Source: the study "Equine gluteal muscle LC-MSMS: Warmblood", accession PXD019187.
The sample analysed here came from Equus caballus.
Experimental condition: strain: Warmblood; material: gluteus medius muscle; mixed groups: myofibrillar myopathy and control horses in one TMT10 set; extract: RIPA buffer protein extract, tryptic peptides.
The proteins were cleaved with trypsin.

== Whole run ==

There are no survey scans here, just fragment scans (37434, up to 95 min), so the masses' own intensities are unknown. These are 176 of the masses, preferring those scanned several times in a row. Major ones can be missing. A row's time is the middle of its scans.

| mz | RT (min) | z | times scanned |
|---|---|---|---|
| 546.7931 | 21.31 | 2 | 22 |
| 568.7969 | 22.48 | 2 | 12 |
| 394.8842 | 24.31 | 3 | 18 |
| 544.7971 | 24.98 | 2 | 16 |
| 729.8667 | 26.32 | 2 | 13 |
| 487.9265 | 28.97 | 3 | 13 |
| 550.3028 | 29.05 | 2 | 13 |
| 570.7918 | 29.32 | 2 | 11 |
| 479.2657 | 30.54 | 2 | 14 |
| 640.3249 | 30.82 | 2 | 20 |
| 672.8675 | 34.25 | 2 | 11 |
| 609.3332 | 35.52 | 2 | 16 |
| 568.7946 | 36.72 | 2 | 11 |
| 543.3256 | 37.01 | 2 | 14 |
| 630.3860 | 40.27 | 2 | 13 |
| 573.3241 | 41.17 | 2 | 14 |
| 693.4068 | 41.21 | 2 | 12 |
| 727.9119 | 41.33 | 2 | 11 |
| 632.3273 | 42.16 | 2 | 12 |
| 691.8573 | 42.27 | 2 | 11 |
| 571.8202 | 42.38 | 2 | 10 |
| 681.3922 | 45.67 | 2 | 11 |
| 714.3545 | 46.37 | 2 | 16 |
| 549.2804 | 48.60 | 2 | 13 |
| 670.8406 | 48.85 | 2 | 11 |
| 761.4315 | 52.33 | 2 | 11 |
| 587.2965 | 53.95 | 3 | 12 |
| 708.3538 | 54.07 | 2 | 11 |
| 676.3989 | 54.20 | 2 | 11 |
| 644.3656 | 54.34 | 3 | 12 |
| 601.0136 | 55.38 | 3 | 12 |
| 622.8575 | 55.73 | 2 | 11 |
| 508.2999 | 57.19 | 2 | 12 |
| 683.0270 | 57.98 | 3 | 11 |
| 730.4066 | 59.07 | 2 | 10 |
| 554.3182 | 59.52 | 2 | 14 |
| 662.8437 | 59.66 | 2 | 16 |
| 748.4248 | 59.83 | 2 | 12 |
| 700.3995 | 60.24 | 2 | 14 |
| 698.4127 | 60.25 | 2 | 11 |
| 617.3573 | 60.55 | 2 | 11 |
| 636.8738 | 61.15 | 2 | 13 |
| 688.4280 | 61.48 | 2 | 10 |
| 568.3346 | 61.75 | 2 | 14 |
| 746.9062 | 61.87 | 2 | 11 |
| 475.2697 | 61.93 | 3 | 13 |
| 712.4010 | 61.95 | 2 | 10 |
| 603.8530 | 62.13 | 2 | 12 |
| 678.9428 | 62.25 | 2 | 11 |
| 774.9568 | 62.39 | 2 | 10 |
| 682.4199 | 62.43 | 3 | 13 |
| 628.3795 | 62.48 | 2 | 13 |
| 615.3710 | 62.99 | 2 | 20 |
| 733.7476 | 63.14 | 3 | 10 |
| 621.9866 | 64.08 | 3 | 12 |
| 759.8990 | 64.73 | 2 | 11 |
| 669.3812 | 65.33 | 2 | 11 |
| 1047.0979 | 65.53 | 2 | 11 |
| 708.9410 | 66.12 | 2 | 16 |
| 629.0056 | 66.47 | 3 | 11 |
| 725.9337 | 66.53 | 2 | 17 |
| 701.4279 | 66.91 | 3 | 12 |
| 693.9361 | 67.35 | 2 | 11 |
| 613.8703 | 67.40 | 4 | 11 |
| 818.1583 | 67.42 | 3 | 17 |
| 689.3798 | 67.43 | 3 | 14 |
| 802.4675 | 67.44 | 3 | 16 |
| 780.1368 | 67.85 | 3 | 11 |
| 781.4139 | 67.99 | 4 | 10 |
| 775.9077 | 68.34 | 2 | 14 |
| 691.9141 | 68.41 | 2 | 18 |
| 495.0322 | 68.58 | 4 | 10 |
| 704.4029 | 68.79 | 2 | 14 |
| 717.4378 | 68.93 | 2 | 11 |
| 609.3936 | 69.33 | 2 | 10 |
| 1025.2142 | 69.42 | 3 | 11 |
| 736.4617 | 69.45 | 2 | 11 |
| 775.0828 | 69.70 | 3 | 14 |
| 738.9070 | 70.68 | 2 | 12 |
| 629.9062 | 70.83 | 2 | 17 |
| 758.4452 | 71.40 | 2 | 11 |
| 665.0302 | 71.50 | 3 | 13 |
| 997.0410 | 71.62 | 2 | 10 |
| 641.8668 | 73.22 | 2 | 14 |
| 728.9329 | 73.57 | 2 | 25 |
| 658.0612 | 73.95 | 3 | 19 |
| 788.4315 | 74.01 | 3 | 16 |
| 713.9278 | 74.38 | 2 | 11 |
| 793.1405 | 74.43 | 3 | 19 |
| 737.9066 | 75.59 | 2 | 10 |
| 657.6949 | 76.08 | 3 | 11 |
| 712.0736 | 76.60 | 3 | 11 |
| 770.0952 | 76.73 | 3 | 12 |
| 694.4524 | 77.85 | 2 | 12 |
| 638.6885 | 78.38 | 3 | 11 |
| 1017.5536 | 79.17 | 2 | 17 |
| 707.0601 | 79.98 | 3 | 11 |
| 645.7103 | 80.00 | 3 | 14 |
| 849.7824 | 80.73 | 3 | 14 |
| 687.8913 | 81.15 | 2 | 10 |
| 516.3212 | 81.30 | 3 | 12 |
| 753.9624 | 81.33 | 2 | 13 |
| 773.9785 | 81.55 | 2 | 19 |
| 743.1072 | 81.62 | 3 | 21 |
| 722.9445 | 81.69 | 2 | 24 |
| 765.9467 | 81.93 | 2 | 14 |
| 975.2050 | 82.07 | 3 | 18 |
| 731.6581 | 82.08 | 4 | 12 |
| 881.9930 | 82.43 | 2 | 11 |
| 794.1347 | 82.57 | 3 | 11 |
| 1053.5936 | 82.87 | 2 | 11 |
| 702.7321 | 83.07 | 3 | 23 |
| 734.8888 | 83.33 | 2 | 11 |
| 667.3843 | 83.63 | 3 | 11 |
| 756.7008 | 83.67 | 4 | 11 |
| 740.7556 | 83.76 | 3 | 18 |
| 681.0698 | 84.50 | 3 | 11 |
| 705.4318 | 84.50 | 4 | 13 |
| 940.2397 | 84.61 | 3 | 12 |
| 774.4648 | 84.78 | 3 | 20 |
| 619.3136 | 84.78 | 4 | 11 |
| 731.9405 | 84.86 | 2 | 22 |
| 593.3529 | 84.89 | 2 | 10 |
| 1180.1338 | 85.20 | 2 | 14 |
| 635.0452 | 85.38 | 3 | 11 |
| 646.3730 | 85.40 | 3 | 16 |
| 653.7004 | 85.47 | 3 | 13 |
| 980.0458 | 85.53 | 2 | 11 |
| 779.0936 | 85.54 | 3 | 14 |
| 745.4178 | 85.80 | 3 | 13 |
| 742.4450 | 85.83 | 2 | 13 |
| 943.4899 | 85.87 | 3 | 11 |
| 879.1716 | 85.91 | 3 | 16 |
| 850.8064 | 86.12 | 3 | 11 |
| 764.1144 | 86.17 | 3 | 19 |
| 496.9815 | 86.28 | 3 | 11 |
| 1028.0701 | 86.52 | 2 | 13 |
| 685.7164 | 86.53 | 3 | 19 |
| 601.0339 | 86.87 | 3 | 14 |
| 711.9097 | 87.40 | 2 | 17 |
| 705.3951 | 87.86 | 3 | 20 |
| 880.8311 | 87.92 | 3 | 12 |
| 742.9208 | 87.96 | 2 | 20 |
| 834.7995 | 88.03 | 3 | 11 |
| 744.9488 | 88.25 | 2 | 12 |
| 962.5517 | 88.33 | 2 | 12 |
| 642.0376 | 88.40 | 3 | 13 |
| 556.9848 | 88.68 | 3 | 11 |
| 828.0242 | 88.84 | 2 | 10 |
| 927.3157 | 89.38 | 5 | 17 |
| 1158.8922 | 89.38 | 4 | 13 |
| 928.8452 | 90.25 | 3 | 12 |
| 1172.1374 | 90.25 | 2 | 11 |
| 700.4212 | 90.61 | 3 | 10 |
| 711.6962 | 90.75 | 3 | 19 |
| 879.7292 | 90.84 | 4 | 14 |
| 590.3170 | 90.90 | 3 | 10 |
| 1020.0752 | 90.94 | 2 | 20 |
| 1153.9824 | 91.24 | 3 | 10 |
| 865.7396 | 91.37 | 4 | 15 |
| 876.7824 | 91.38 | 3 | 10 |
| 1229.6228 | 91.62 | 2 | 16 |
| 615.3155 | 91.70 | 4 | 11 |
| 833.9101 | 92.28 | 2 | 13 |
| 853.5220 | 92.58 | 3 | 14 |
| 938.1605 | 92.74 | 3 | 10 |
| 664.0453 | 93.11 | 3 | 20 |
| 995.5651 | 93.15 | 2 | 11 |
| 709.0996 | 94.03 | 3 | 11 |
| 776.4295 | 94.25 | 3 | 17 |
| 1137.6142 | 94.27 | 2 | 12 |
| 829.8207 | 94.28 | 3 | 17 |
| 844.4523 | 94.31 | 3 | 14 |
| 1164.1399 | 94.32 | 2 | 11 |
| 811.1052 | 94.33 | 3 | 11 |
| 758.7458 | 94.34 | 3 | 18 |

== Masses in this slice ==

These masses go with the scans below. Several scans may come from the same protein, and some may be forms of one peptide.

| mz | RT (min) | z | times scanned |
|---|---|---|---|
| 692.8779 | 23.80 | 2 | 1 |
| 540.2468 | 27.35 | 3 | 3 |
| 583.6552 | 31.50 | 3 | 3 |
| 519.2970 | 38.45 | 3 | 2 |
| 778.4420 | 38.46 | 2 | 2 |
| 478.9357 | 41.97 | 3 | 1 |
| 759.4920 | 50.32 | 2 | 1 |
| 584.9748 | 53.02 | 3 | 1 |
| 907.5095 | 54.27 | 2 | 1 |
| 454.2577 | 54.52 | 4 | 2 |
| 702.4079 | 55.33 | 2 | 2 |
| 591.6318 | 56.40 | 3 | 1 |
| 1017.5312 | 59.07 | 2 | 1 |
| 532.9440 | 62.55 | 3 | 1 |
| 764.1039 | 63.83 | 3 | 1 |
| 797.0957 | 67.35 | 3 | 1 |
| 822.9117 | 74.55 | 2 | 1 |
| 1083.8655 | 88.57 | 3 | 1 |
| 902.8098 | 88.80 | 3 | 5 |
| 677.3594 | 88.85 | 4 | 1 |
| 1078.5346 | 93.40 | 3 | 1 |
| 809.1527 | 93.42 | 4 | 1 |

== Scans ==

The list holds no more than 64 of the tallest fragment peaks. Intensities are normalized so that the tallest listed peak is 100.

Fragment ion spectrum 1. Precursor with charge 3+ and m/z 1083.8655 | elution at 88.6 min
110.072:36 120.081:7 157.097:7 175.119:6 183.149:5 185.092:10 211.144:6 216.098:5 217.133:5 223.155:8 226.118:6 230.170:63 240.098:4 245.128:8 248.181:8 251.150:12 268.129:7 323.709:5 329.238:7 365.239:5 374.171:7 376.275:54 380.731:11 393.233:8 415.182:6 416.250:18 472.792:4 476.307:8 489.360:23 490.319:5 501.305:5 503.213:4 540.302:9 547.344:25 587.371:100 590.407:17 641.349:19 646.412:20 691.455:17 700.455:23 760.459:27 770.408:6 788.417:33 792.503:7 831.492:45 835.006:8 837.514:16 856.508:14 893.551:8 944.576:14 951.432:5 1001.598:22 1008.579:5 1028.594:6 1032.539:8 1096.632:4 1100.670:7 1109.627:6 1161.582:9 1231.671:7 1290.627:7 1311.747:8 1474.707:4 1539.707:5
Matched peaks: 376.28 is y1; 490.32 is y2; 587.37 is y3; 700.46 is y4; 837.51 is y5; 393.23 is b1; 540.30 is b2; 641.35 is b3; 788.42 is b4; 1032.54 is b6; 1161.58 is b7; 1290.63 is b8; 770.41 is b4-H2O; 365.24 is a1; 374.17 is internal-PFE; 415.18 is internal-PSTE; 503.21 is internal-PFEE; 110.07 is Imm-H; 120.08 is Imm-F; 230.17 is tag ion
ID: [TMT6plex]-YFTFPFEEMTPSTEESM[Oxidation]IHLPNK[TMT6plex]
Match probability: 65%
Could also be: [TMT6plex]-YFTFPFEEM[Oxidation]TPSTEESMIHLPNK[TMT6plex] 35%

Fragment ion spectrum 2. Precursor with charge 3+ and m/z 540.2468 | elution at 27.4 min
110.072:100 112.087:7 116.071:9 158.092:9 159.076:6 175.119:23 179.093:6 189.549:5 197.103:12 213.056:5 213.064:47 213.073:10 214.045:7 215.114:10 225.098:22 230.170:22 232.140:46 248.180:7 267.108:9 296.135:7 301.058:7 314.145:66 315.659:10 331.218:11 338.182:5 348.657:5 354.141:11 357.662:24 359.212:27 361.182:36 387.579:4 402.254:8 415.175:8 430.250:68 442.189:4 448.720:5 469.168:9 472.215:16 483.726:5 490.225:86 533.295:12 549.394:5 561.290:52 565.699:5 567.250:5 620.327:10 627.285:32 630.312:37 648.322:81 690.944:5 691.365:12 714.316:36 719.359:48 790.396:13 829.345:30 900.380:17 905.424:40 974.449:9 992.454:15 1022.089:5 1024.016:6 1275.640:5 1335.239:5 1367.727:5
Matched peaks: 175.12 is y1; 232.14 is y2; 361.18 is y3; 490.23 is y4; 627.29 is y5; 314.15 is y5^2+; 714.32 is y6; 357.66 is y6^2+; 829.35 is y7; 415.18 is y7^2+; 900.38 is y8; 359.21 is b1; 430.25 is b2; 561.29 is b3; 648.32 is b4; 719.36 is b5; 790.40 is b6; 905.42 is b7; 992.45 is b8; 158.09 is y1-NH3; 215.11 is y2-NH3; 472.22 is y4-H2O; 348.66 is y6-H2O^2+; 630.31 is b4-H2O; 974.45 is b8-H2O; 331.22 is a1; 402.25 is a2; 533.30 is a3; 620.33 is a4; 691.37 is a5; 159.08 is internal-SA; 197.10 is internal-SH-CO; 225.10 is internal-SH; 267.11 is internal-HE; 354.14 is internal-SHE; 469.17 is internal-DSHE; 110.07 is Imm-H; 112.09 is Imm-R-NH3; 230.17 is tag ion
ID: [TMT6plex]-EAMSAADSHEEGR
Match probability: 99%

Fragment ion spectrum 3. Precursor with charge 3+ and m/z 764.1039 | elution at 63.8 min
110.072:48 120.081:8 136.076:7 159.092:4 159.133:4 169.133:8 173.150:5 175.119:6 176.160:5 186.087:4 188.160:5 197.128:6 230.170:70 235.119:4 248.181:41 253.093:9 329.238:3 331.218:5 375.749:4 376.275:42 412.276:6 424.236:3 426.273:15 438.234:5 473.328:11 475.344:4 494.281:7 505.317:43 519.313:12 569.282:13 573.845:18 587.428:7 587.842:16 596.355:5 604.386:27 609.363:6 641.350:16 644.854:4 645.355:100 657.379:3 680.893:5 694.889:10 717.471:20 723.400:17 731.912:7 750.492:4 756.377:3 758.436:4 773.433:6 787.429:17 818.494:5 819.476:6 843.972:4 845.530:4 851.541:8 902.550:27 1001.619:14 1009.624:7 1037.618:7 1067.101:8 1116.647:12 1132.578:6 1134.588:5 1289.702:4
Matched peaks: 376.28 is y1; 505.32 is y2; 604.39 is y3; 717.47 is y4; 845.53 is y5; 902.55 is y6; 1001.62 is y7; 1116.65 is y8; 587.43 is b1; 750.49 is b2; 375.75 is b2^2+; 851.54 is b3; 426.27 is b3^2+; 1037.62 is b4; 519.31 is b4^2+; 587.84 is b5^2+; 1289.70 is b6; 645.36 is b6^2+; 694.89 is b7^2+; 723.40 is b8^2+; 787.43 is b9^2+; 843.97 is b10^2+; 1009.62 is a4; 758.44 is prec-NH3^3+; 186.09 is internal-GQ; 253.09 is internal-HD; 110.07 is Imm-H; 136.08 is Imm-Y; 159.09 is Imm-W; 230.17 is tag ion
ID: [TMT6plex]-K[TMT6plex]YTWHDVGQLVEK[TMT6plex]
Match probability: 99%

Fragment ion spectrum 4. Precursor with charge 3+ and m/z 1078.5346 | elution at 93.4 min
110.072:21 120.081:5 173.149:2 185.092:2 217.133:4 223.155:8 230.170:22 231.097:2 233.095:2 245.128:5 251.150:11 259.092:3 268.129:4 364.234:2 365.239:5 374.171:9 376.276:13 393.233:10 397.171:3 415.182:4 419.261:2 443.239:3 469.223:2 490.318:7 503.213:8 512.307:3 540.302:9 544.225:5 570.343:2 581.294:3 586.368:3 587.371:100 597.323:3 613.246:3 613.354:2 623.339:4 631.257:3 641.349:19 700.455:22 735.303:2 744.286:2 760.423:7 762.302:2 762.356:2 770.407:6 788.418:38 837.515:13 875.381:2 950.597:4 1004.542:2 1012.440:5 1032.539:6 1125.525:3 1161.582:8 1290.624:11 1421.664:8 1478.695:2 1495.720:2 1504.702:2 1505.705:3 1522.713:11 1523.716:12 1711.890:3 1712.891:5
Matched peaks: 376.28 is y1; 490.32 is y2; 587.37 is y3; 700.46 is y4; 837.52 is y5; 419.26 is y5^2+; 950.60 is y6; 1711.89 is y13; 393.23 is b1; 540.30 is b2; 641.35 is b3; 788.42 is b4; 1032.54 is b6; 1161.58 is b7; 1290.62 is b8; 1421.66 is b9; 1522.71 is b10; 570.34 is y3-NH3; 623.34 is b3-H2O; 770.41 is b4-H2O; 1504.70 is b10-H2O; 365.24 is a1; 512.31 is a2; 613.35 is a3; 760.42 is a4; 1004.54 is a6; 185.09 is internal-PS; 217.13 is internal-FP-CO; 223.16 is internal-IH-CO; 231.10 is internal-TE; 233.10 is internal-MT; 245.13 is internal-FP; 251.15 is internal-IH; 259.09 is internal-EE; 364.23 is internal-IHL; 374.17 is internal-PFE; 415.18 is internal-PSTE; 469.22 is internal-SMIH; 503.21 is internal-PFEE; 544.23 is internal-PSTEE; 631.26 is internal-PSTEES; 735.30 is internal-PFEEMT; 110.07 is Imm-H; 120.08 is Imm-F; 230.17 is tag ion; 1505.71 is b10-H2O isotope; 1523.72 is b10 isotope; 1712.89 is y13 isotope
ID: [TMT6plex]-YFTFPFEEMTPSTEESMIHLPNK[TMT6plex]
Match probability: 99%

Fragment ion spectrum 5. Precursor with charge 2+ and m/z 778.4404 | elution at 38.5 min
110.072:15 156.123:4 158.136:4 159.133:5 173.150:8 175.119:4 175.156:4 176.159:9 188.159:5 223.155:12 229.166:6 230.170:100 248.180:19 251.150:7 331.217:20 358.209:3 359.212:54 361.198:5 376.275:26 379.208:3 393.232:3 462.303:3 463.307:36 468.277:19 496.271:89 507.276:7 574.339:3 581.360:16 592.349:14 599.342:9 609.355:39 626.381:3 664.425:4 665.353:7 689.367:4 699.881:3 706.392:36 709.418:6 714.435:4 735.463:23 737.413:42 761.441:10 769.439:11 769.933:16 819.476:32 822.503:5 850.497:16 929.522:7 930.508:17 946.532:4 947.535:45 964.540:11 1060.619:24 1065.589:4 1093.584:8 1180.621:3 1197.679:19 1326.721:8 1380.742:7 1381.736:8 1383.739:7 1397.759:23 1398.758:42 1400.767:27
Matched peaks: 376.28 is y1; 463.31 is y2; 592.35 is y3; 706.39 is y4; 819.48 is y5; 947.54 is y6; 1060.62 is y7; 1197.68 is y8; 599.34 is y8^2+; 359.21 is b1; 496.27 is b2; 609.36 is b3; 737.41 is b4; 850.50 is b5; 964.54 is b6; 1093.58 is b7; 1180.62 is b8; 574.34 is y3-H2O; 689.37 is y4-NH3; 929.52 is y6-H2O; 930.51 is y6-NH3; 946.53 is b6-H2O; 331.22 is a1; 468.28 is a2; 581.36 is a3; 709.42 is a4; 822.50 is a5; 1065.59 is a7; 769.44 is prec-H2O^2+; 769.93 is prec-NH3^2+; 223.16 is internal-HI-CO; 251.15 is internal-HI; 379.21 is internal-HIQ; 110.07 is Imm-H; 230.17 is tag ion
ID: [TMT6plex]-EHIQLNESK[TMT6plex]
Match probability: 99%

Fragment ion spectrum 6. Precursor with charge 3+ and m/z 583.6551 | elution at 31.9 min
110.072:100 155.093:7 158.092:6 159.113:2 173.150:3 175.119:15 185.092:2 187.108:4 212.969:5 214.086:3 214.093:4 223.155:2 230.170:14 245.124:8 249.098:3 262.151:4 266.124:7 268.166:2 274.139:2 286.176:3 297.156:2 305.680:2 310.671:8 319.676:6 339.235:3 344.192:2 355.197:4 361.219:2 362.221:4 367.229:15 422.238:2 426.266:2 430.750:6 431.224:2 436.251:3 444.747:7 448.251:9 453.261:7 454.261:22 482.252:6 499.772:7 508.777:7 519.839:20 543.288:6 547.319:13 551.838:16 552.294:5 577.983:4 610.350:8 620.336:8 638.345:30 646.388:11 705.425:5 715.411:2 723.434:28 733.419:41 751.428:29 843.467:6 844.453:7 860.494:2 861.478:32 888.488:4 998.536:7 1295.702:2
Matched peaks: 175.12 is y1; 262.15 is y2; 361.22 is y3; 448.25 is y4; 547.32 is y5; 646.39 is y6; 733.42 is y7; 861.48 is y8; 998.54 is y9; 499.77 is y9^2+; 1295.70 is y12; 367.23 is b1; 454.26 is b2; 638.35 is b4; 319.68 is b4^2+; 751.43 is b5; 888.49 is b6; 444.75 is b6^2+; 508.78 is b7^2+; 552.29 is b8^2+; 158.09 is y1-NH3; 245.12 is y2-NH3; 344.19 is y3-NH3; 431.22 is y4-NH3; 715.41 is y7-H2O; 843.47 is y8-H2O; 844.45 is y8-NH3; 422.24 is y8-H2O^2+; 436.25 is b2-H2O; 620.34 is b4-H2O; 310.67 is b4-H2O^2+; 543.29 is b8-H2O^2+; 339.24 is a1; 426.27 is a2; 610.35 is a4; 723.43 is a5; 860.49 is a6; 577.98 is prec-NH3^3+; 159.11 is internal-SV-CO; 185.09 is internal-SP; 187.11 is internal-SV; 266.12 is internal-HQ; 268.17 is internal-SVV-H2O; 274.14 is internal-SVS; 286.18 is internal-SVV; 110.07 is Imm-H; 230.17 is tag ion
ID: [TMT6plex]-HSPSIHQSVVSVSR
Match probability: 99%

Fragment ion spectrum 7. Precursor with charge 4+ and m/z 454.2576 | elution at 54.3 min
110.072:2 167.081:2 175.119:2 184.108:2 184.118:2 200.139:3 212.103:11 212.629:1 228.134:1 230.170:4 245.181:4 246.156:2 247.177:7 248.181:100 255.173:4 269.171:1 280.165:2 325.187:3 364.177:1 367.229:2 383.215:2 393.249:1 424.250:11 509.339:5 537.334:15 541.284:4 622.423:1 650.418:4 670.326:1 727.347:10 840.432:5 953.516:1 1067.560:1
Matched peaks: 175.12 is y1; 246.16 is y2; 383.22 is y3; 541.28 is y5; 670.33 is y6; 727.35 is y7; 364.18 is y7^2+; 840.43 is y8; 953.52 is y9; 1067.56 is y10; 367.23 is b1; 184.12 is b1^2+; 424.25 is b2; 212.63 is b2^2+; 537.33 is b3; 269.17 is b3^2+; 650.42 is b4; 509.34 is a3; 622.42 is a4; 325.19 is internal-IPN; 110.07 is Imm-H; 230.17 is tag ion
ID: [TMT6plex]-HGLIPNLLGEGTHAR
Match probability: 99%

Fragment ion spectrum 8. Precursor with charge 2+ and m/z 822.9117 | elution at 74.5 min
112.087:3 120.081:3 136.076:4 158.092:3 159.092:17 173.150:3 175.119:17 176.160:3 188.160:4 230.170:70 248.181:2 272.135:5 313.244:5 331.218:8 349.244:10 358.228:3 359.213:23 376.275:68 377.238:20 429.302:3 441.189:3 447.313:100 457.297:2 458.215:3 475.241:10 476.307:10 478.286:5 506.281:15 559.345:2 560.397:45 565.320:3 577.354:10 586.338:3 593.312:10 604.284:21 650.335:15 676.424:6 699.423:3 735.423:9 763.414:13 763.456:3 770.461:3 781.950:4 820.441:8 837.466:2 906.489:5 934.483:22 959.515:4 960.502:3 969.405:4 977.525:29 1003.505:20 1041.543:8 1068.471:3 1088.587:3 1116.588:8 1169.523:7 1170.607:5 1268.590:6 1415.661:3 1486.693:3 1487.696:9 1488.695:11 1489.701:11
Matched peaks: 175.12 is y1; 475.24 is y3; 604.28 is y4; 969.41 is y7; 1068.47 is y8; 1169.52 is y9; 1268.59 is y10; 377.24 is b1; 476.31 is b2; 577.35 is b3; 676.42 is b4; 763.46 is b5; 1041.54 is b7; 158.09 is y1-NH3; 272.14 is y2-NH3; 458.22 is y3-NH3; 559.35 is b3-H2O; 349.24 is a1; 112.09 is Imm-R-NH3; 120.08 is Imm-F; 136.08 is Imm-Y; 159.09 is Imm-W; 230.17 is tag ion
ID: [TMT6plex]-FVTVSYDEWNR
Match probability: 99%

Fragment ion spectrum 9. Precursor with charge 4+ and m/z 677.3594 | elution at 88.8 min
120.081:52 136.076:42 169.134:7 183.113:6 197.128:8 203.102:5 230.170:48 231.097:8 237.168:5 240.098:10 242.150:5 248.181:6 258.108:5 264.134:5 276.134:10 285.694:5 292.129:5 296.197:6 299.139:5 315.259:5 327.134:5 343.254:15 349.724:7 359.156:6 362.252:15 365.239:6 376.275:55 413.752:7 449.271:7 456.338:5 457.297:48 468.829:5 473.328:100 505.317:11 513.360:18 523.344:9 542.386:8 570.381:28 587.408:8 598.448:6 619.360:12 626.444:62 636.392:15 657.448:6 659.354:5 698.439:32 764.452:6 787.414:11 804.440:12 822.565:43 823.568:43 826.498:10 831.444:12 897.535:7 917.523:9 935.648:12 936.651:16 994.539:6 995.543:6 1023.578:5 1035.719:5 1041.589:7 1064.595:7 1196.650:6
Matched peaks: 376.28 is y1; 505.32 is y2; 619.36 is y3; 804.44 is y5; 917.52 is y6; 1064.60 is y7; 343.25 is b1; 457.30 is b2; 570.38 is b3; 698.44 is b4; 826.50 is b5; 897.54 is b6; 1041.59 is b8; 659.35 is y4-NH3; 787.41 is y5-NH3; 1023.58 is b8-H2O; 315.26 is a1; 542.39 is a3; 292.13 is internal-GSF; 120.08 is Imm-F; 136.08 is Imm-Y; 230.17 is tag ion
ID: [TMT6plex]-LNLQQAGSFQYYFLQGNEK[TMT6plex]
Match probability: 99%
Another precursor seems to contribute: [TMT6plex]-ILGIPVIVTEQYPK[TMT6plex], charge 3, m/z 676.75; its peaks: 456.34 is b2; 473.33 is y2; 513.36 is b3; 626.44 is b4; 636.39 is y3; 764.45 is y4; 822.57 is b6; 935.65 is b7; 994.54 is y6

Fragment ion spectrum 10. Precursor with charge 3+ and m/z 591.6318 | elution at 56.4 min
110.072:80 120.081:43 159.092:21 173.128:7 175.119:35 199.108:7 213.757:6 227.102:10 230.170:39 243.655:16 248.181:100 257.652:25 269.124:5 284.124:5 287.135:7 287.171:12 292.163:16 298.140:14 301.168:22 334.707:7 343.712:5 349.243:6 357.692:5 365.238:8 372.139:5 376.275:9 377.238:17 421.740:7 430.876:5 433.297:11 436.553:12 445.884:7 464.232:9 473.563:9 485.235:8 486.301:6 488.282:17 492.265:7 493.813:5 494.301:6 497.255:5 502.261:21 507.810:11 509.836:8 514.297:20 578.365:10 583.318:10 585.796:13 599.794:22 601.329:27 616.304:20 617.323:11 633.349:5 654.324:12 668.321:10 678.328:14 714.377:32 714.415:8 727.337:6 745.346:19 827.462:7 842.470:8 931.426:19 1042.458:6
Matched peaks: 175.12 is y1; 502.26 is y4; 616.30 is y5; 745.35 is y6; 931.43 is y7; 377.24 is b1; 514.30 is b2; 257.65 is b2^2+; 601.33 is b3; 301.17 is b3^2+; 714.42 is b4; 842.47 is b5; 421.74 is b5^2+; 287.14 is y2-NH3; 485.24 is y4-NH3; 727.34 is y6-H2O; 1042.46 is y8-NH3; 583.32 is b3-H2O; 292.16 is b3-H2O^2+; 349.24 is a1; 486.30 is a2; 199.11 is internal-PT; 110.07 is Imm-H; 120.08 is Imm-F; 159.09 is Imm-W; 230.17 is tag ion
ID: [TMT6plex]-FHSLQWENPTER
Match probability: 99%

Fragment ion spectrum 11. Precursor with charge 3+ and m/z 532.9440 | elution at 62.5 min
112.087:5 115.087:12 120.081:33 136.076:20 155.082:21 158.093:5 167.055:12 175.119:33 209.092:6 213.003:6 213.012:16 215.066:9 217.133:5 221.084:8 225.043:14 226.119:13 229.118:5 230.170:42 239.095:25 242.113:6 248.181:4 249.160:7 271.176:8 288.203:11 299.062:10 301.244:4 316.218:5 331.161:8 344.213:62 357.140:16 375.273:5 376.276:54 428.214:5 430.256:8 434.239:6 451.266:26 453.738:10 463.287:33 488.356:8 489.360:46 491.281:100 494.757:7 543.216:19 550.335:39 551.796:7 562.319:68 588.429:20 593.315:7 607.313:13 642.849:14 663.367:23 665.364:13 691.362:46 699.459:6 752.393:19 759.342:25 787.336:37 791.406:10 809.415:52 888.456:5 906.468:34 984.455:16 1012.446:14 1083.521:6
Matched peaks: 175.12 is y1; 288.20 is y2; 451.27 is y3; 550.34 is y4; 665.36 is y5; 752.39 is y6; 809.42 is y7; 906.47 is y8; 453.74 is y8^2+; 344.21 is b1; 491.28 is b2; 562.32 is b3; 691.36 is b4; 158.09 is y1-NH3; 271.18 is y2-NH3; 434.24 is y3-NH3; 791.41 is y7-H2O; 888.46 is y8-H2O; 316.22 is a1; 463.29 is a2; 663.37 is a4; 155.08 is internal-PG; 242.11 is internal-PGS; 357.14 is internal-PGSD; 112.09 is Imm-R-NH3; 120.08 is Imm-F; 136.08 is Imm-Y; 230.17 is tag ion
ID: [TMT6plex]-NFAEPGSDVYLR
Match probability: 99%

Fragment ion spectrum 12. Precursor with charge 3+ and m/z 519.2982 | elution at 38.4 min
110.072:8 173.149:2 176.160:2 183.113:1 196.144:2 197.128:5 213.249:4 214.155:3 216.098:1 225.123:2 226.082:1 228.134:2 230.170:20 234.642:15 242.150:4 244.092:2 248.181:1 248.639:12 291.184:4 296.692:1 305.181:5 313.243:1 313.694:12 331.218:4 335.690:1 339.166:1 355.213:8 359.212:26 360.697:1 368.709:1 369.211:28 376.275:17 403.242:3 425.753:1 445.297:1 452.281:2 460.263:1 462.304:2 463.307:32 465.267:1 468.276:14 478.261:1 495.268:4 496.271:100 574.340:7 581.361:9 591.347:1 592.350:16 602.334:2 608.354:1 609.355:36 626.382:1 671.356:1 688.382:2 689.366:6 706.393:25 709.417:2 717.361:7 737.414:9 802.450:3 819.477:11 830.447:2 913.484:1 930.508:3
The same neutral mass as scan 5, at another charge and at about the same time. The peaks in common include that scan's b2, b3, b4, y1, y2, y3, y4 and y5.
Matched peaks: 376.28 is y1; 463.31 is y2; 592.35 is y3; 706.39 is y4; 819.48 is y5; 359.21 is b1; 496.27 is b2; 248.64 is b2^2+; 609.36 is b3; 305.18 is b3^2+; 737.41 is b4; 369.21 is b4^2+; 425.75 is b5^2+; 445.30 is y2-H2O; 574.34 is y3-H2O; 688.38 is y4-H2O; 689.37 is y4-NH3; 802.45 is y5-NH3; 930.51 is y6-NH3; 465.27 is y6-H2O^2+; 478.26 is b2-H2O; 591.35 is b3-H2O; 360.70 is b4-NH3^2+; 331.22 is a1; 468.28 is a2; 581.36 is a3; 709.42 is a4; 214.16 is internal-IQ-CO; 216.10 is internal-NE-CO; 226.08 is internal-NE-H2O; 228.13 is internal-LN; 242.15 is internal-IQ; 244.09 is internal-NE; 110.07 is Imm-H; 230.17 is tag ion
ID: [TMT6plex]-EHIQLNESK[TMT6plex]
Match probability: 99%

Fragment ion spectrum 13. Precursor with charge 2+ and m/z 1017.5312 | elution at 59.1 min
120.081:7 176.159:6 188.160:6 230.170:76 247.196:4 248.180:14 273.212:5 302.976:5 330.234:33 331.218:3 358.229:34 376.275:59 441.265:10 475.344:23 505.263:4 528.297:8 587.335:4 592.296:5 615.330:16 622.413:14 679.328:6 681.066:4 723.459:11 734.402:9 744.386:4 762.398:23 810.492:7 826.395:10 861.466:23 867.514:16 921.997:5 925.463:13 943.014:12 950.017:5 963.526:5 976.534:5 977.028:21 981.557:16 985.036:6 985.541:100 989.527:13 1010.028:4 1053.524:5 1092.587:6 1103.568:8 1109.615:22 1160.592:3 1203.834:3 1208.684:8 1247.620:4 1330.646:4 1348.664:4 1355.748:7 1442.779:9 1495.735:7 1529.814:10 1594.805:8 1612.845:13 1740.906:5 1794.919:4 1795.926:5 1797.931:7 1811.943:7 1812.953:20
Matched peaks: 376.28 is y1; 475.34 is y2; 622.41 is y3; 723.46 is y4; 810.49 is y5; 867.51 is y6; 981.56 is y7; 1109.62 is y8; 1208.68 is y9; 1355.75 is y10; 1442.78 is y11; 1529.81 is y12; 358.23 is b1; 505.26 is b2; 592.30 is b3; 679.33 is b4; 826.40 is b5; 925.46 is b6; 1053.52 is b7; 1092.59 is y8-NH3; 1612.85 is y13-CH4SO; 441.27 is b2-CH4SO; 528.30 is b3-CH4SO; 615.33 is b4-CH4SO; 762.40 is b5-CH4SO; 861.47 is b6-CH4SO; 989.53 is b7-CH4SO; 1103.57 is b8-CH4SO; 1160.59 is b9-CH4SO; 1247.62 is b10-CH4SO; 1348.66 is b11-CH4SO; 1495.74 is b12-CH4SO; 1594.81 is b13-CH4SO; 330.23 is a1; 985.54 is prec-CH4SO^2+; 120.08 is Imm-F; 230.17 is tag ion
ID: [TMT6plex]-QM[Oxidation]SSFVQNGSTFVK[TMT6plex]
Match probability: 99%

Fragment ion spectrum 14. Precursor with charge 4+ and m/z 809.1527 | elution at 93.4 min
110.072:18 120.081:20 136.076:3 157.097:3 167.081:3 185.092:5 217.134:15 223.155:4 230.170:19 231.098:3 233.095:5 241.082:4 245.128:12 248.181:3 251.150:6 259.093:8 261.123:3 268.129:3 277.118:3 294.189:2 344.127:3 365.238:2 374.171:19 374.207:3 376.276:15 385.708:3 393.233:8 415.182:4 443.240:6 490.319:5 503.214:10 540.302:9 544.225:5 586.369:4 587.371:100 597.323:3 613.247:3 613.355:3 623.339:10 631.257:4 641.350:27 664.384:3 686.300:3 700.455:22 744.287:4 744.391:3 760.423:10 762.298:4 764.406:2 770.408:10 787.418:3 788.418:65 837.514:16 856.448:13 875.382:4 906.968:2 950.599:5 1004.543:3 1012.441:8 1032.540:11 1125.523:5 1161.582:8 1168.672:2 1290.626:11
Same neutral mass as scan 4, at another charge and at about the same time. Shared peaks include that scan's b7, b8, y1, y2, y3, y4, y5 and y6.
Matched peaks: 376.28 is y1; 490.32 is y2; 587.37 is y3; 294.19 is y3^2+; 700.46 is y4; 837.51 is y5; 950.60 is y6; 1168.67 is y8; 764.41 is y11^2+; 856.45 is y13^2+; 906.97 is y14^2+; 393.23 is b1; 540.30 is b2; 641.35 is b3; 788.42 is b4; 1032.54 is b6; 1161.58 is b7; 1290.63 is b8; 623.34 is b3-H2O; 770.41 is b4-H2O; 365.24 is a1; 613.36 is a3; 760.42 is a4; 1004.54 is a6; 157.10 is internal-PS-CO; 167.08 is internal-PS-H2O; 185.09 is internal-PS; 217.13 is internal-FP-CO; 223.16 is internal-IH-CO; 231.10 is internal-TE; 233.10 is internal-MT; 241.08 is internal-EE-H2O; 245.13 is internal-FP; 251.15 is internal-IH; 259.09 is internal-EE; 277.12 is internal-FE; 374.17 is internal-PFE; 415.18 is internal-PSTE; 503.21 is internal-PFEE; 544.23 is internal-PSTEE; 631.26 is internal-PSTEES; 110.07 is Imm-H; 120.08 is Imm-F; 136.08 is Imm-Y; 230.17 is tag ion
ID: [TMT6plex]-YFTFPFEEMTPSTEESMIHLPNK[TMT6plex]
Match probability: 99%

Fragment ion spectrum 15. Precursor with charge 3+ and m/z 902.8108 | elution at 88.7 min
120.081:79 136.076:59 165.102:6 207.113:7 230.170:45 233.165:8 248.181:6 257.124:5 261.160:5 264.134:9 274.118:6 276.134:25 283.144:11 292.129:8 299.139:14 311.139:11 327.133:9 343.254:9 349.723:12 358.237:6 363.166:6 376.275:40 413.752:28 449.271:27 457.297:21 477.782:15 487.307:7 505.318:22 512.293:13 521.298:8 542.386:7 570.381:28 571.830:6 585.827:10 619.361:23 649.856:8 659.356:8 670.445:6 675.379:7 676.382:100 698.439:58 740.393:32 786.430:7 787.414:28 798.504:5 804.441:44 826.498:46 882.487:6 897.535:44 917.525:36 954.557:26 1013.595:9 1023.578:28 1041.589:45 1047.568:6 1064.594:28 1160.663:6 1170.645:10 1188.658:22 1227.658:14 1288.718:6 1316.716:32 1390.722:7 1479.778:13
The same neutral mass as scan 9, in a different charge state and at about the same time. Shared peaks include scan 9's b6, b8, y1, y2, y3, y5, y6 and y7.
Matched peaks: 376.28 is y1; 505.32 is y2; 619.36 is y3; 676.38 is y4; 804.44 is y5; 917.53 is y6; 1064.59 is y7; 1227.66 is y8; 1390.72 is y9; 343.25 is b1; 457.30 is b2; 570.38 is b3; 698.44 is b4; 826.50 is b5; 897.54 is b6; 954.56 is b7; 1041.59 is b8; 1188.66 is b9; 1316.72 is b10; 1479.78 is b11; 487.31 is y2-H2O; 659.36 is y4-NH3; 786.43 is y5-H2O; 787.41 is y5-NH3; 1047.57 is y7-NH3; 1023.58 is b8-H2O; 1170.65 is b9-H2O; 542.39 is a3; 670.45 is a4; 798.50 is a5; 1013.60 is a8; 1160.66 is a9; 1288.72 is a10; 233.17 is internal-FL-CO; 257.12 is internal-QQ; 261.16 is internal-FL; 264.13 is internal-QY-CO; 276.13 is internal-FQ; 283.14 is internal-YF-CO; 292.13 is internal-QY; 299.14 is internal-YY-CO; 311.14 is internal-YF; 327.13 is internal-YY; 363.17 is internal-SFQ; 120.08 is Imm-F; 136.08 is Imm-Y; 230.17 is tag ion
ID: [TMT6plex]-LNLQQAGSFQYYFLQGNEK[TMT6plex]
Match probability: 99%

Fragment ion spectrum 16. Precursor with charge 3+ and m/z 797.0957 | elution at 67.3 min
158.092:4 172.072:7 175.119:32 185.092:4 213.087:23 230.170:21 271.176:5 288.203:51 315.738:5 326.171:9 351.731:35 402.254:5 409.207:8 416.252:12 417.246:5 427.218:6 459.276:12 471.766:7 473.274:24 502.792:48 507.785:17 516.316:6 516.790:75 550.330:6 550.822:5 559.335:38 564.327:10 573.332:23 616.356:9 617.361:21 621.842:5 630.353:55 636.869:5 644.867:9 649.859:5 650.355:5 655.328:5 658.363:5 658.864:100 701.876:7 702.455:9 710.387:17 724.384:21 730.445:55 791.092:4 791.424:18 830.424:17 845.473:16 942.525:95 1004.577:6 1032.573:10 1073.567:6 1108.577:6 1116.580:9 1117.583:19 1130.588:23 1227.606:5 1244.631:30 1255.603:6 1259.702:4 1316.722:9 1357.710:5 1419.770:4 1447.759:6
Matched peaks: 175.12 is y1; 288.20 is y2; 417.25 is y3; 516.32 is y4; 617.36 is y5; 730.45 is y6; 845.47 is y7; 942.53 is y8; 471.77 is y8^2+; 1073.57 is y9; 1130.59 is y10; 1244.63 is y11; 1357.71 is y12; 702.46 is b2; 351.73 is b2^2+; 416.25 is b3^2+; 473.27 is b4^2+; 1032.57 is b5; 516.79 is b5^2+; 573.33 is b6^2+; 1259.70 is b7; 630.35 is b7^2+; 1316.72 is b8; 658.86 is b8^2+; 1447.76 is b9; 724.38 is b9^2+; 830.42 is b11^2+; 158.09 is y1-NH3; 271.18 is y2-NH3; 1227.61 is y11-NH3; 507.79 is b5-H2O^2+; 564.33 is b6-H2O^2+; 621.84 is b7-NH3^2+; 649.86 is b8-H2O^2+; 650.36 is b8-NH3^2+; 1004.58 is a5; 1419.77 is a9; 791.09 is prec-H2O^3+; 791.42 is prec-NH3^3+; 172.07 is internal-NG; 185.09 is internal-PD-CO; 213.09 is internal-PD; 326.17 is internal-PDI; 427.22 is internal-PDIT; 655.33 is internal-PDITVE; 230.17 is tag ion
ID: [TMT6plex]-K[TMT6plex]DENSINGMPDITVEIR
Match probability: 99%

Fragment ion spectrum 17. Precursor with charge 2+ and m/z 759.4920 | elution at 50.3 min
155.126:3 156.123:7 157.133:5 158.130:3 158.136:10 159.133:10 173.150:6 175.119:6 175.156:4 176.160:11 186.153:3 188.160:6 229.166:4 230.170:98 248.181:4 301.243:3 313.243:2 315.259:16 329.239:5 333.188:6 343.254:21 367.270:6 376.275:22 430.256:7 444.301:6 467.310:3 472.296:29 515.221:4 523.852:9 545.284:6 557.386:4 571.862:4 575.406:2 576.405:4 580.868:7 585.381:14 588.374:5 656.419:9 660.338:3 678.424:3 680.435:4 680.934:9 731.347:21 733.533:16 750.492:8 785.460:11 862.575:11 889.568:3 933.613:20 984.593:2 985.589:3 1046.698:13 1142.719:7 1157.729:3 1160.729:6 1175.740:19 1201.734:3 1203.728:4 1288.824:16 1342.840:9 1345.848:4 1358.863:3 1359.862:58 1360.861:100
Matched peaks: 376.28 is y1; 733.53 is y2; 862.58 is y3; 933.61 is y4; 467.31 is y4^2+; 1046.70 is y5; 523.85 is y5^2+; 1175.74 is y6; 588.37 is y6^2+; 343.25 is b1; 472.30 is b2; 585.38 is b3; 656.42 is b4; 785.46 is b5; 1142.72 is b6; 571.86 is b6^2+; 1157.73 is y6-H2O; 315.26 is a1; 444.30 is a2; 557.39 is a3; 750.49 is prec-H2O^2+; 230.17 is tag ion
ID: [TMT6plex]-LELAEK[TMT6plex]K[TMT6plex]
Match probability: 50%
Could also be: [TMT6plex]-LEIAEK[TMT6plex]K[TMT6plex] 50%

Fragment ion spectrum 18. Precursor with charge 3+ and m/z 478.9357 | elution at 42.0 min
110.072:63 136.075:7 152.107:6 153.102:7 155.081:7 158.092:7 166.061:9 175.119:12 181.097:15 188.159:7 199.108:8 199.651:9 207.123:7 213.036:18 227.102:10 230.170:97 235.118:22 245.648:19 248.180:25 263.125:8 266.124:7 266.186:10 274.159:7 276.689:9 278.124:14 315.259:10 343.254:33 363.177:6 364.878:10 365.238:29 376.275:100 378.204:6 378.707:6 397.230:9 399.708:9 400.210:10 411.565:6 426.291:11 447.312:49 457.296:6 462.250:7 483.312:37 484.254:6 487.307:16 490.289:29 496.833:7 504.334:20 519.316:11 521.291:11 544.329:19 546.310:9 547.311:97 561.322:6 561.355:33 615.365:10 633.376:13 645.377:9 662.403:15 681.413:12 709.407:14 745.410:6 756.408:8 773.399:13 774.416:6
Matched peaks: 376.28 is y1; 447.31 is y2; 561.36 is y3; 662.40 is y4; 343.25 is b1; 490.29 is b2; 547.31 is b3; 773.40 is b5; 544.33 is y3-NH3; 645.38 is y4-NH3; 774.42 is y5-NH3; 426.29 is b2-CH4SO; 483.31 is b3-CH4SO; 709.41 is b5-CH4SO; 315.26 is a1; 519.32 is a3; 745.41 is a5; 230.17 is tag ion
ID: [TMT6plex]-LM[Oxidation]GPETNAK[TMT6plex]
Match probability: 99%

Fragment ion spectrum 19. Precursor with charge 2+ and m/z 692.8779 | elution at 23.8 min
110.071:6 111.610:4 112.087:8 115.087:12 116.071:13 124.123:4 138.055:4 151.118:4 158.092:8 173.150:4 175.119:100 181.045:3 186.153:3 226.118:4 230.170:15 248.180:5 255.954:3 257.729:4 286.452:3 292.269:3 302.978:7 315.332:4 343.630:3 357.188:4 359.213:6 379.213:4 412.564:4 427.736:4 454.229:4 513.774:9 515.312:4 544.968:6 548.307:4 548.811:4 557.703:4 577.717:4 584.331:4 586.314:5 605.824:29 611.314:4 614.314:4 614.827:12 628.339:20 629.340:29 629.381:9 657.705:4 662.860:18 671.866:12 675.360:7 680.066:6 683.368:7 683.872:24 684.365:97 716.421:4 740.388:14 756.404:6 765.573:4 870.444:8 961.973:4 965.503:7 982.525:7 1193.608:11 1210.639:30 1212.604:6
Matched peaks: 175.12 is y1; 628.34 is y5; 756.40 is y7; 870.44 is y8; 513.77 is y9^2+; 359.21 is b1; 515.31 is b2; 379.21 is b5^2+; 427.74 is b6^2+; 982.53 is b7; 548.31 is b8^2+; 1210.64 is b9; 605.82 is b9^2+; 158.09 is y1-NH3; 611.31 is y5-NH3; 683.37 is b4-NH3; 740.39 is b5-NH3; 965.50 is b7-NH3; 1193.61 is b9-NH3; 683.87 is prec-H2O^2+; 684.37 is prec-NH3^2+; 226.12 is internal-PQ; 454.23 is internal-PQID; 112.09 is Imm-R-NH3; 230.17 is tag ion; 548.81 is b8^2+ isotope
ID: [TMT6plex]-ERNAGPQIDR
Match probability: 99%

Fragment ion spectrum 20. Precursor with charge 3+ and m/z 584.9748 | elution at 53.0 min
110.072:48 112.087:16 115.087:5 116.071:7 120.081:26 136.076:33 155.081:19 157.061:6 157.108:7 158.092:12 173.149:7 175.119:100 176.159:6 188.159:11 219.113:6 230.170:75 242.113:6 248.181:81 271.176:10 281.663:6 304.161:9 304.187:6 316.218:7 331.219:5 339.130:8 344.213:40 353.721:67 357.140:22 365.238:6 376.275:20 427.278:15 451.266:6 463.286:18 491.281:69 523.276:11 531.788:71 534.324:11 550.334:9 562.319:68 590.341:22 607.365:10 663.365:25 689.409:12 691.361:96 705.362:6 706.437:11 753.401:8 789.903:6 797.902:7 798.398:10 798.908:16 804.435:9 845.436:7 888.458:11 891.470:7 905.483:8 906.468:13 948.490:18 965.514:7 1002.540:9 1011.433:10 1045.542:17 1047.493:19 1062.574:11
Against scan 11, the neutral mass is about 156.09 Da heavier. Shared peaks include scan 11's b1, b2, b3, b4 and y1. Moved by the same mass, divided by the ion's charge: that scan's y3 to 607.37 (y4 here), y4 to 706.44 (y5 here), y7 to 965.51 (y8 here), y8 to 1062.57 (y9 here), y8^2+ to 531.79 (y9^2+ here).
Matched peaks: 175.12 is y1; 331.22 is y2; 607.37 is y4; 304.19 is y4^2+; 706.44 is y5; 353.72 is y5^2+; 965.51 is y8; 1062.57 is y9; 531.79 is y9^2+; 705.36 is y12^2+; 344.21 is b1; 491.28 is b2; 562.32 is b3; 691.36 is b4; 845.44 is b6; 1047.49 is b8; 789.90 is b12^2+; 157.11 is y1-H2O; 158.09 is y1-NH3; 427.28 is y3-NH3; 590.34 is y4-NH3; 689.41 is y5-NH3; 804.44 is y6-NH3; 891.47 is y7-NH3; 948.49 is y8-NH3; 1045.54 is y9-NH3; 523.28 is y9-NH3^2+; 316.22 is a1; 463.29 is a2; 534.32 is a3; 663.37 is a4; 155.08 is internal-PG; 219.11 is internal-FA; 242.11 is internal-PGS; 357.14 is internal-PGSD; 112.09 is Imm-R-NH3; 120.08 is Imm-F; 136.08 is Imm-Y; 230.17 is tag ion
ID: [TMT6plex]-NFAEPGSDVYLRR
Match probability: 99%

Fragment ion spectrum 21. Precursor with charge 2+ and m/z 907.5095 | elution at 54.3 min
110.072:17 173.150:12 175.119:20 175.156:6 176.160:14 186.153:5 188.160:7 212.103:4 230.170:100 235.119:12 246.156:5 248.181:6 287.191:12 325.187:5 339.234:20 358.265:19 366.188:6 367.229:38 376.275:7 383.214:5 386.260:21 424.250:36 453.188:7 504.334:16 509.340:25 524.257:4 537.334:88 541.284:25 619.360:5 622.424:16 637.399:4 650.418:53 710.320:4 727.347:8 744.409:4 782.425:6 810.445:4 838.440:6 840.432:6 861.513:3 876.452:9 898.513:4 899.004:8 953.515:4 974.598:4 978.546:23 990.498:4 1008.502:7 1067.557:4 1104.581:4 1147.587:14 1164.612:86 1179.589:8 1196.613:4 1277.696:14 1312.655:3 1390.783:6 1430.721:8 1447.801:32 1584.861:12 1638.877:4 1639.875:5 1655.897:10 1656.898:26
The same neutral mass as scan 7, in a different charge state and at about the same time. The peaks in common include that scan's y1, y2, y3, y5, y7, y8, y9 and y10.
Matched peaks: 175.12 is y1; 246.16 is y2; 383.21 is y3; 541.28 is y5; 727.35 is y7; 840.43 is y8; 953.52 is y9; 1067.56 is y10; 1164.61 is y11; 1277.70 is y12; 1390.78 is y13; 1447.80 is y14; 367.23 is b1; 424.25 is b2; 537.33 is b3; 650.42 is b4; 861.51 is b6; 974.60 is b7; 366.19 is y3-NH3; 524.26 is y5-NH3; 710.32 is y7-NH3; 1147.59 is y11-NH3; 339.23 is a1; 509.34 is a3; 622.42 is a4; 898.51 is prec-H2O^2+; 899.00 is prec-NH3^2+; 212.10 is internal-PN; 325.19 is internal-IPN; 110.07 is Imm-H; 230.17 is tag ion
ID: [TMT6plex]-HGLIPNLLGEGTHAR
Match probability: 99%

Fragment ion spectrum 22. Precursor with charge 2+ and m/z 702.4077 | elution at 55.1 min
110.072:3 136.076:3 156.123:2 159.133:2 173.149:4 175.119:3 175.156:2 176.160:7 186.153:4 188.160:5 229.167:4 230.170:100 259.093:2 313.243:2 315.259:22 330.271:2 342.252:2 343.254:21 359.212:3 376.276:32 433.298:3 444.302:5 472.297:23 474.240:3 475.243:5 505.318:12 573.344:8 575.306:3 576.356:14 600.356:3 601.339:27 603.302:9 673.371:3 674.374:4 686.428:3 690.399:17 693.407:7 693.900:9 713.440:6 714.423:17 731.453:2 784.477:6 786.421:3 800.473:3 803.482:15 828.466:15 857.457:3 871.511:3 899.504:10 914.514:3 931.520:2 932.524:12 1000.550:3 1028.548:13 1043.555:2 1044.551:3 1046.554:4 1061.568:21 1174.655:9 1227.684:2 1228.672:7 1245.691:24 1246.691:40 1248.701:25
Matched peaks: 376.28 is y1; 505.32 is y2; 576.36 is y3; 690.40 is y4; 803.48 is y5; 932.52 is y6; 1061.57 is y7; 343.25 is b1; 472.30 is b2; 601.34 is b3; 714.42 is b4; 828.47 is b5; 899.50 is b6; 1028.55 is b7; 673.37 is y4-NH3; 914.51 is y6-H2O; 1043.56 is y7-H2O; 1044.55 is y7-NH3; 315.26 is a1; 444.30 is a2; 573.34 is a3; 686.43 is a4; 800.47 is a5; 871.51 is a6; 1000.55 is a7; 693.41 is prec-H2O^2+; 693.90 is prec-NH3^2+; 259.09 is internal-EE; 230.17 is tag ion
ID: [TMT6plex]-IEELNAEK[TMT6plex]
Match probability: 99%

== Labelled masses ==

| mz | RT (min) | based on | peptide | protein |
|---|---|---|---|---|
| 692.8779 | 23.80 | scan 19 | [TMT6plex]-ERNAGPQIDR | AGL |
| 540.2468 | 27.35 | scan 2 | [TMT6plex]-EAMSAADSHEEGR | AGL |
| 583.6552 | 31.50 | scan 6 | [TMT6plex]-HSPSIHQSVVSVSR | AGL |
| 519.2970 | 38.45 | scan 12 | [TMT6plex]-EHIQLNESK[TMT6plex] | AGL |
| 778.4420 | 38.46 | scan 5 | [TMT6plex]-EHIQLNESK[TMT6plex] | AGL |
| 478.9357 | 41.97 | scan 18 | [TMT6plex]-LM[Oxidation]GPETNAK[TMT6plex] | AGL |
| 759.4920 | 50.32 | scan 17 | [TMT6plex]-LELAEK[TMT6plex]K[TMT6plex] (I or L uncertain) | AGL |
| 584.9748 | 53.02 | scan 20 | [TMT6plex]-NFAEPGSDVYLRR | AGL |
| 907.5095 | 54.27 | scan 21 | [TMT6plex]-HGLIPNLLGEGTHAR | AGL |
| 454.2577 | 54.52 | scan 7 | [TMT6plex]-HGLIPNLLGEGTHAR | AGL |
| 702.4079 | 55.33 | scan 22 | [TMT6plex]-IEELNAEK[TMT6plex] | AGL |
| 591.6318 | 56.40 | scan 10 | [TMT6plex]-FHSLQWENPTER | AGL |
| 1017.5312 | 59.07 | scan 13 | [TMT6plex]-QM[Oxidation]SSFVQNGSTFVK[TMT6plex] | AGL |
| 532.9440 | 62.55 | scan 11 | [TMT6plex]-NFAEPGSDVYLR | AGL |
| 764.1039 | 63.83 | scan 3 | [TMT6plex]-K[TMT6plex]YTWHDVGQLVEK[TMT6plex] | AGL |
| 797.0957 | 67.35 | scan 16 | [TMT6plex]-K[TMT6plex]DENSINGMPDITVEIR | AGL |
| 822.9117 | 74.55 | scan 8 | [TMT6plex]-FVTVSYDEWNR | AGL |
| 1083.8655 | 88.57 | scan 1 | [TMT6plex]-YFTFPFEEMTPSTEESM[Oxidation]IHLPNK[TMT6plex] (site uncertain) | AGL |
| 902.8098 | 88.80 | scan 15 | [TMT6plex]-LNLQQAGSFQYYFLQGNEK[TMT6plex] | AGL |
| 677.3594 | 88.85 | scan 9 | [TMT6plex]-LNLQQAGSFQYYFLQGNEK[TMT6plex] | AGL |
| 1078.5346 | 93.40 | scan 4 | [TMT6plex]-YFTFPFEEMTPSTEESMIHLPNK[TMT6plex] | AGL |
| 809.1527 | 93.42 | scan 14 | [TMT6plex]-YFTFPFEEMTPSTEESMIHLPNK[TMT6plex] | AGL |

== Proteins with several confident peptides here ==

- Scans 1, 2, 3, 4, 5, 6, 7, 8, 9, 10, 11, 12, 13, 14, 15, 16, 17, 18, 19, 20, 21 and 22: 17 peptides of Glycogen debranching enzyme (AGL, A8BQB4). These scans cover residues 62-73, 83-101, 191-203, 379-386, 430-452, 471-483, 580-592, 736-749, 792-817, 1026-1039, 1134-1148, 1220-1229, 1320-1330, 1402-1408 and 1469-1477 of its 1533 residues.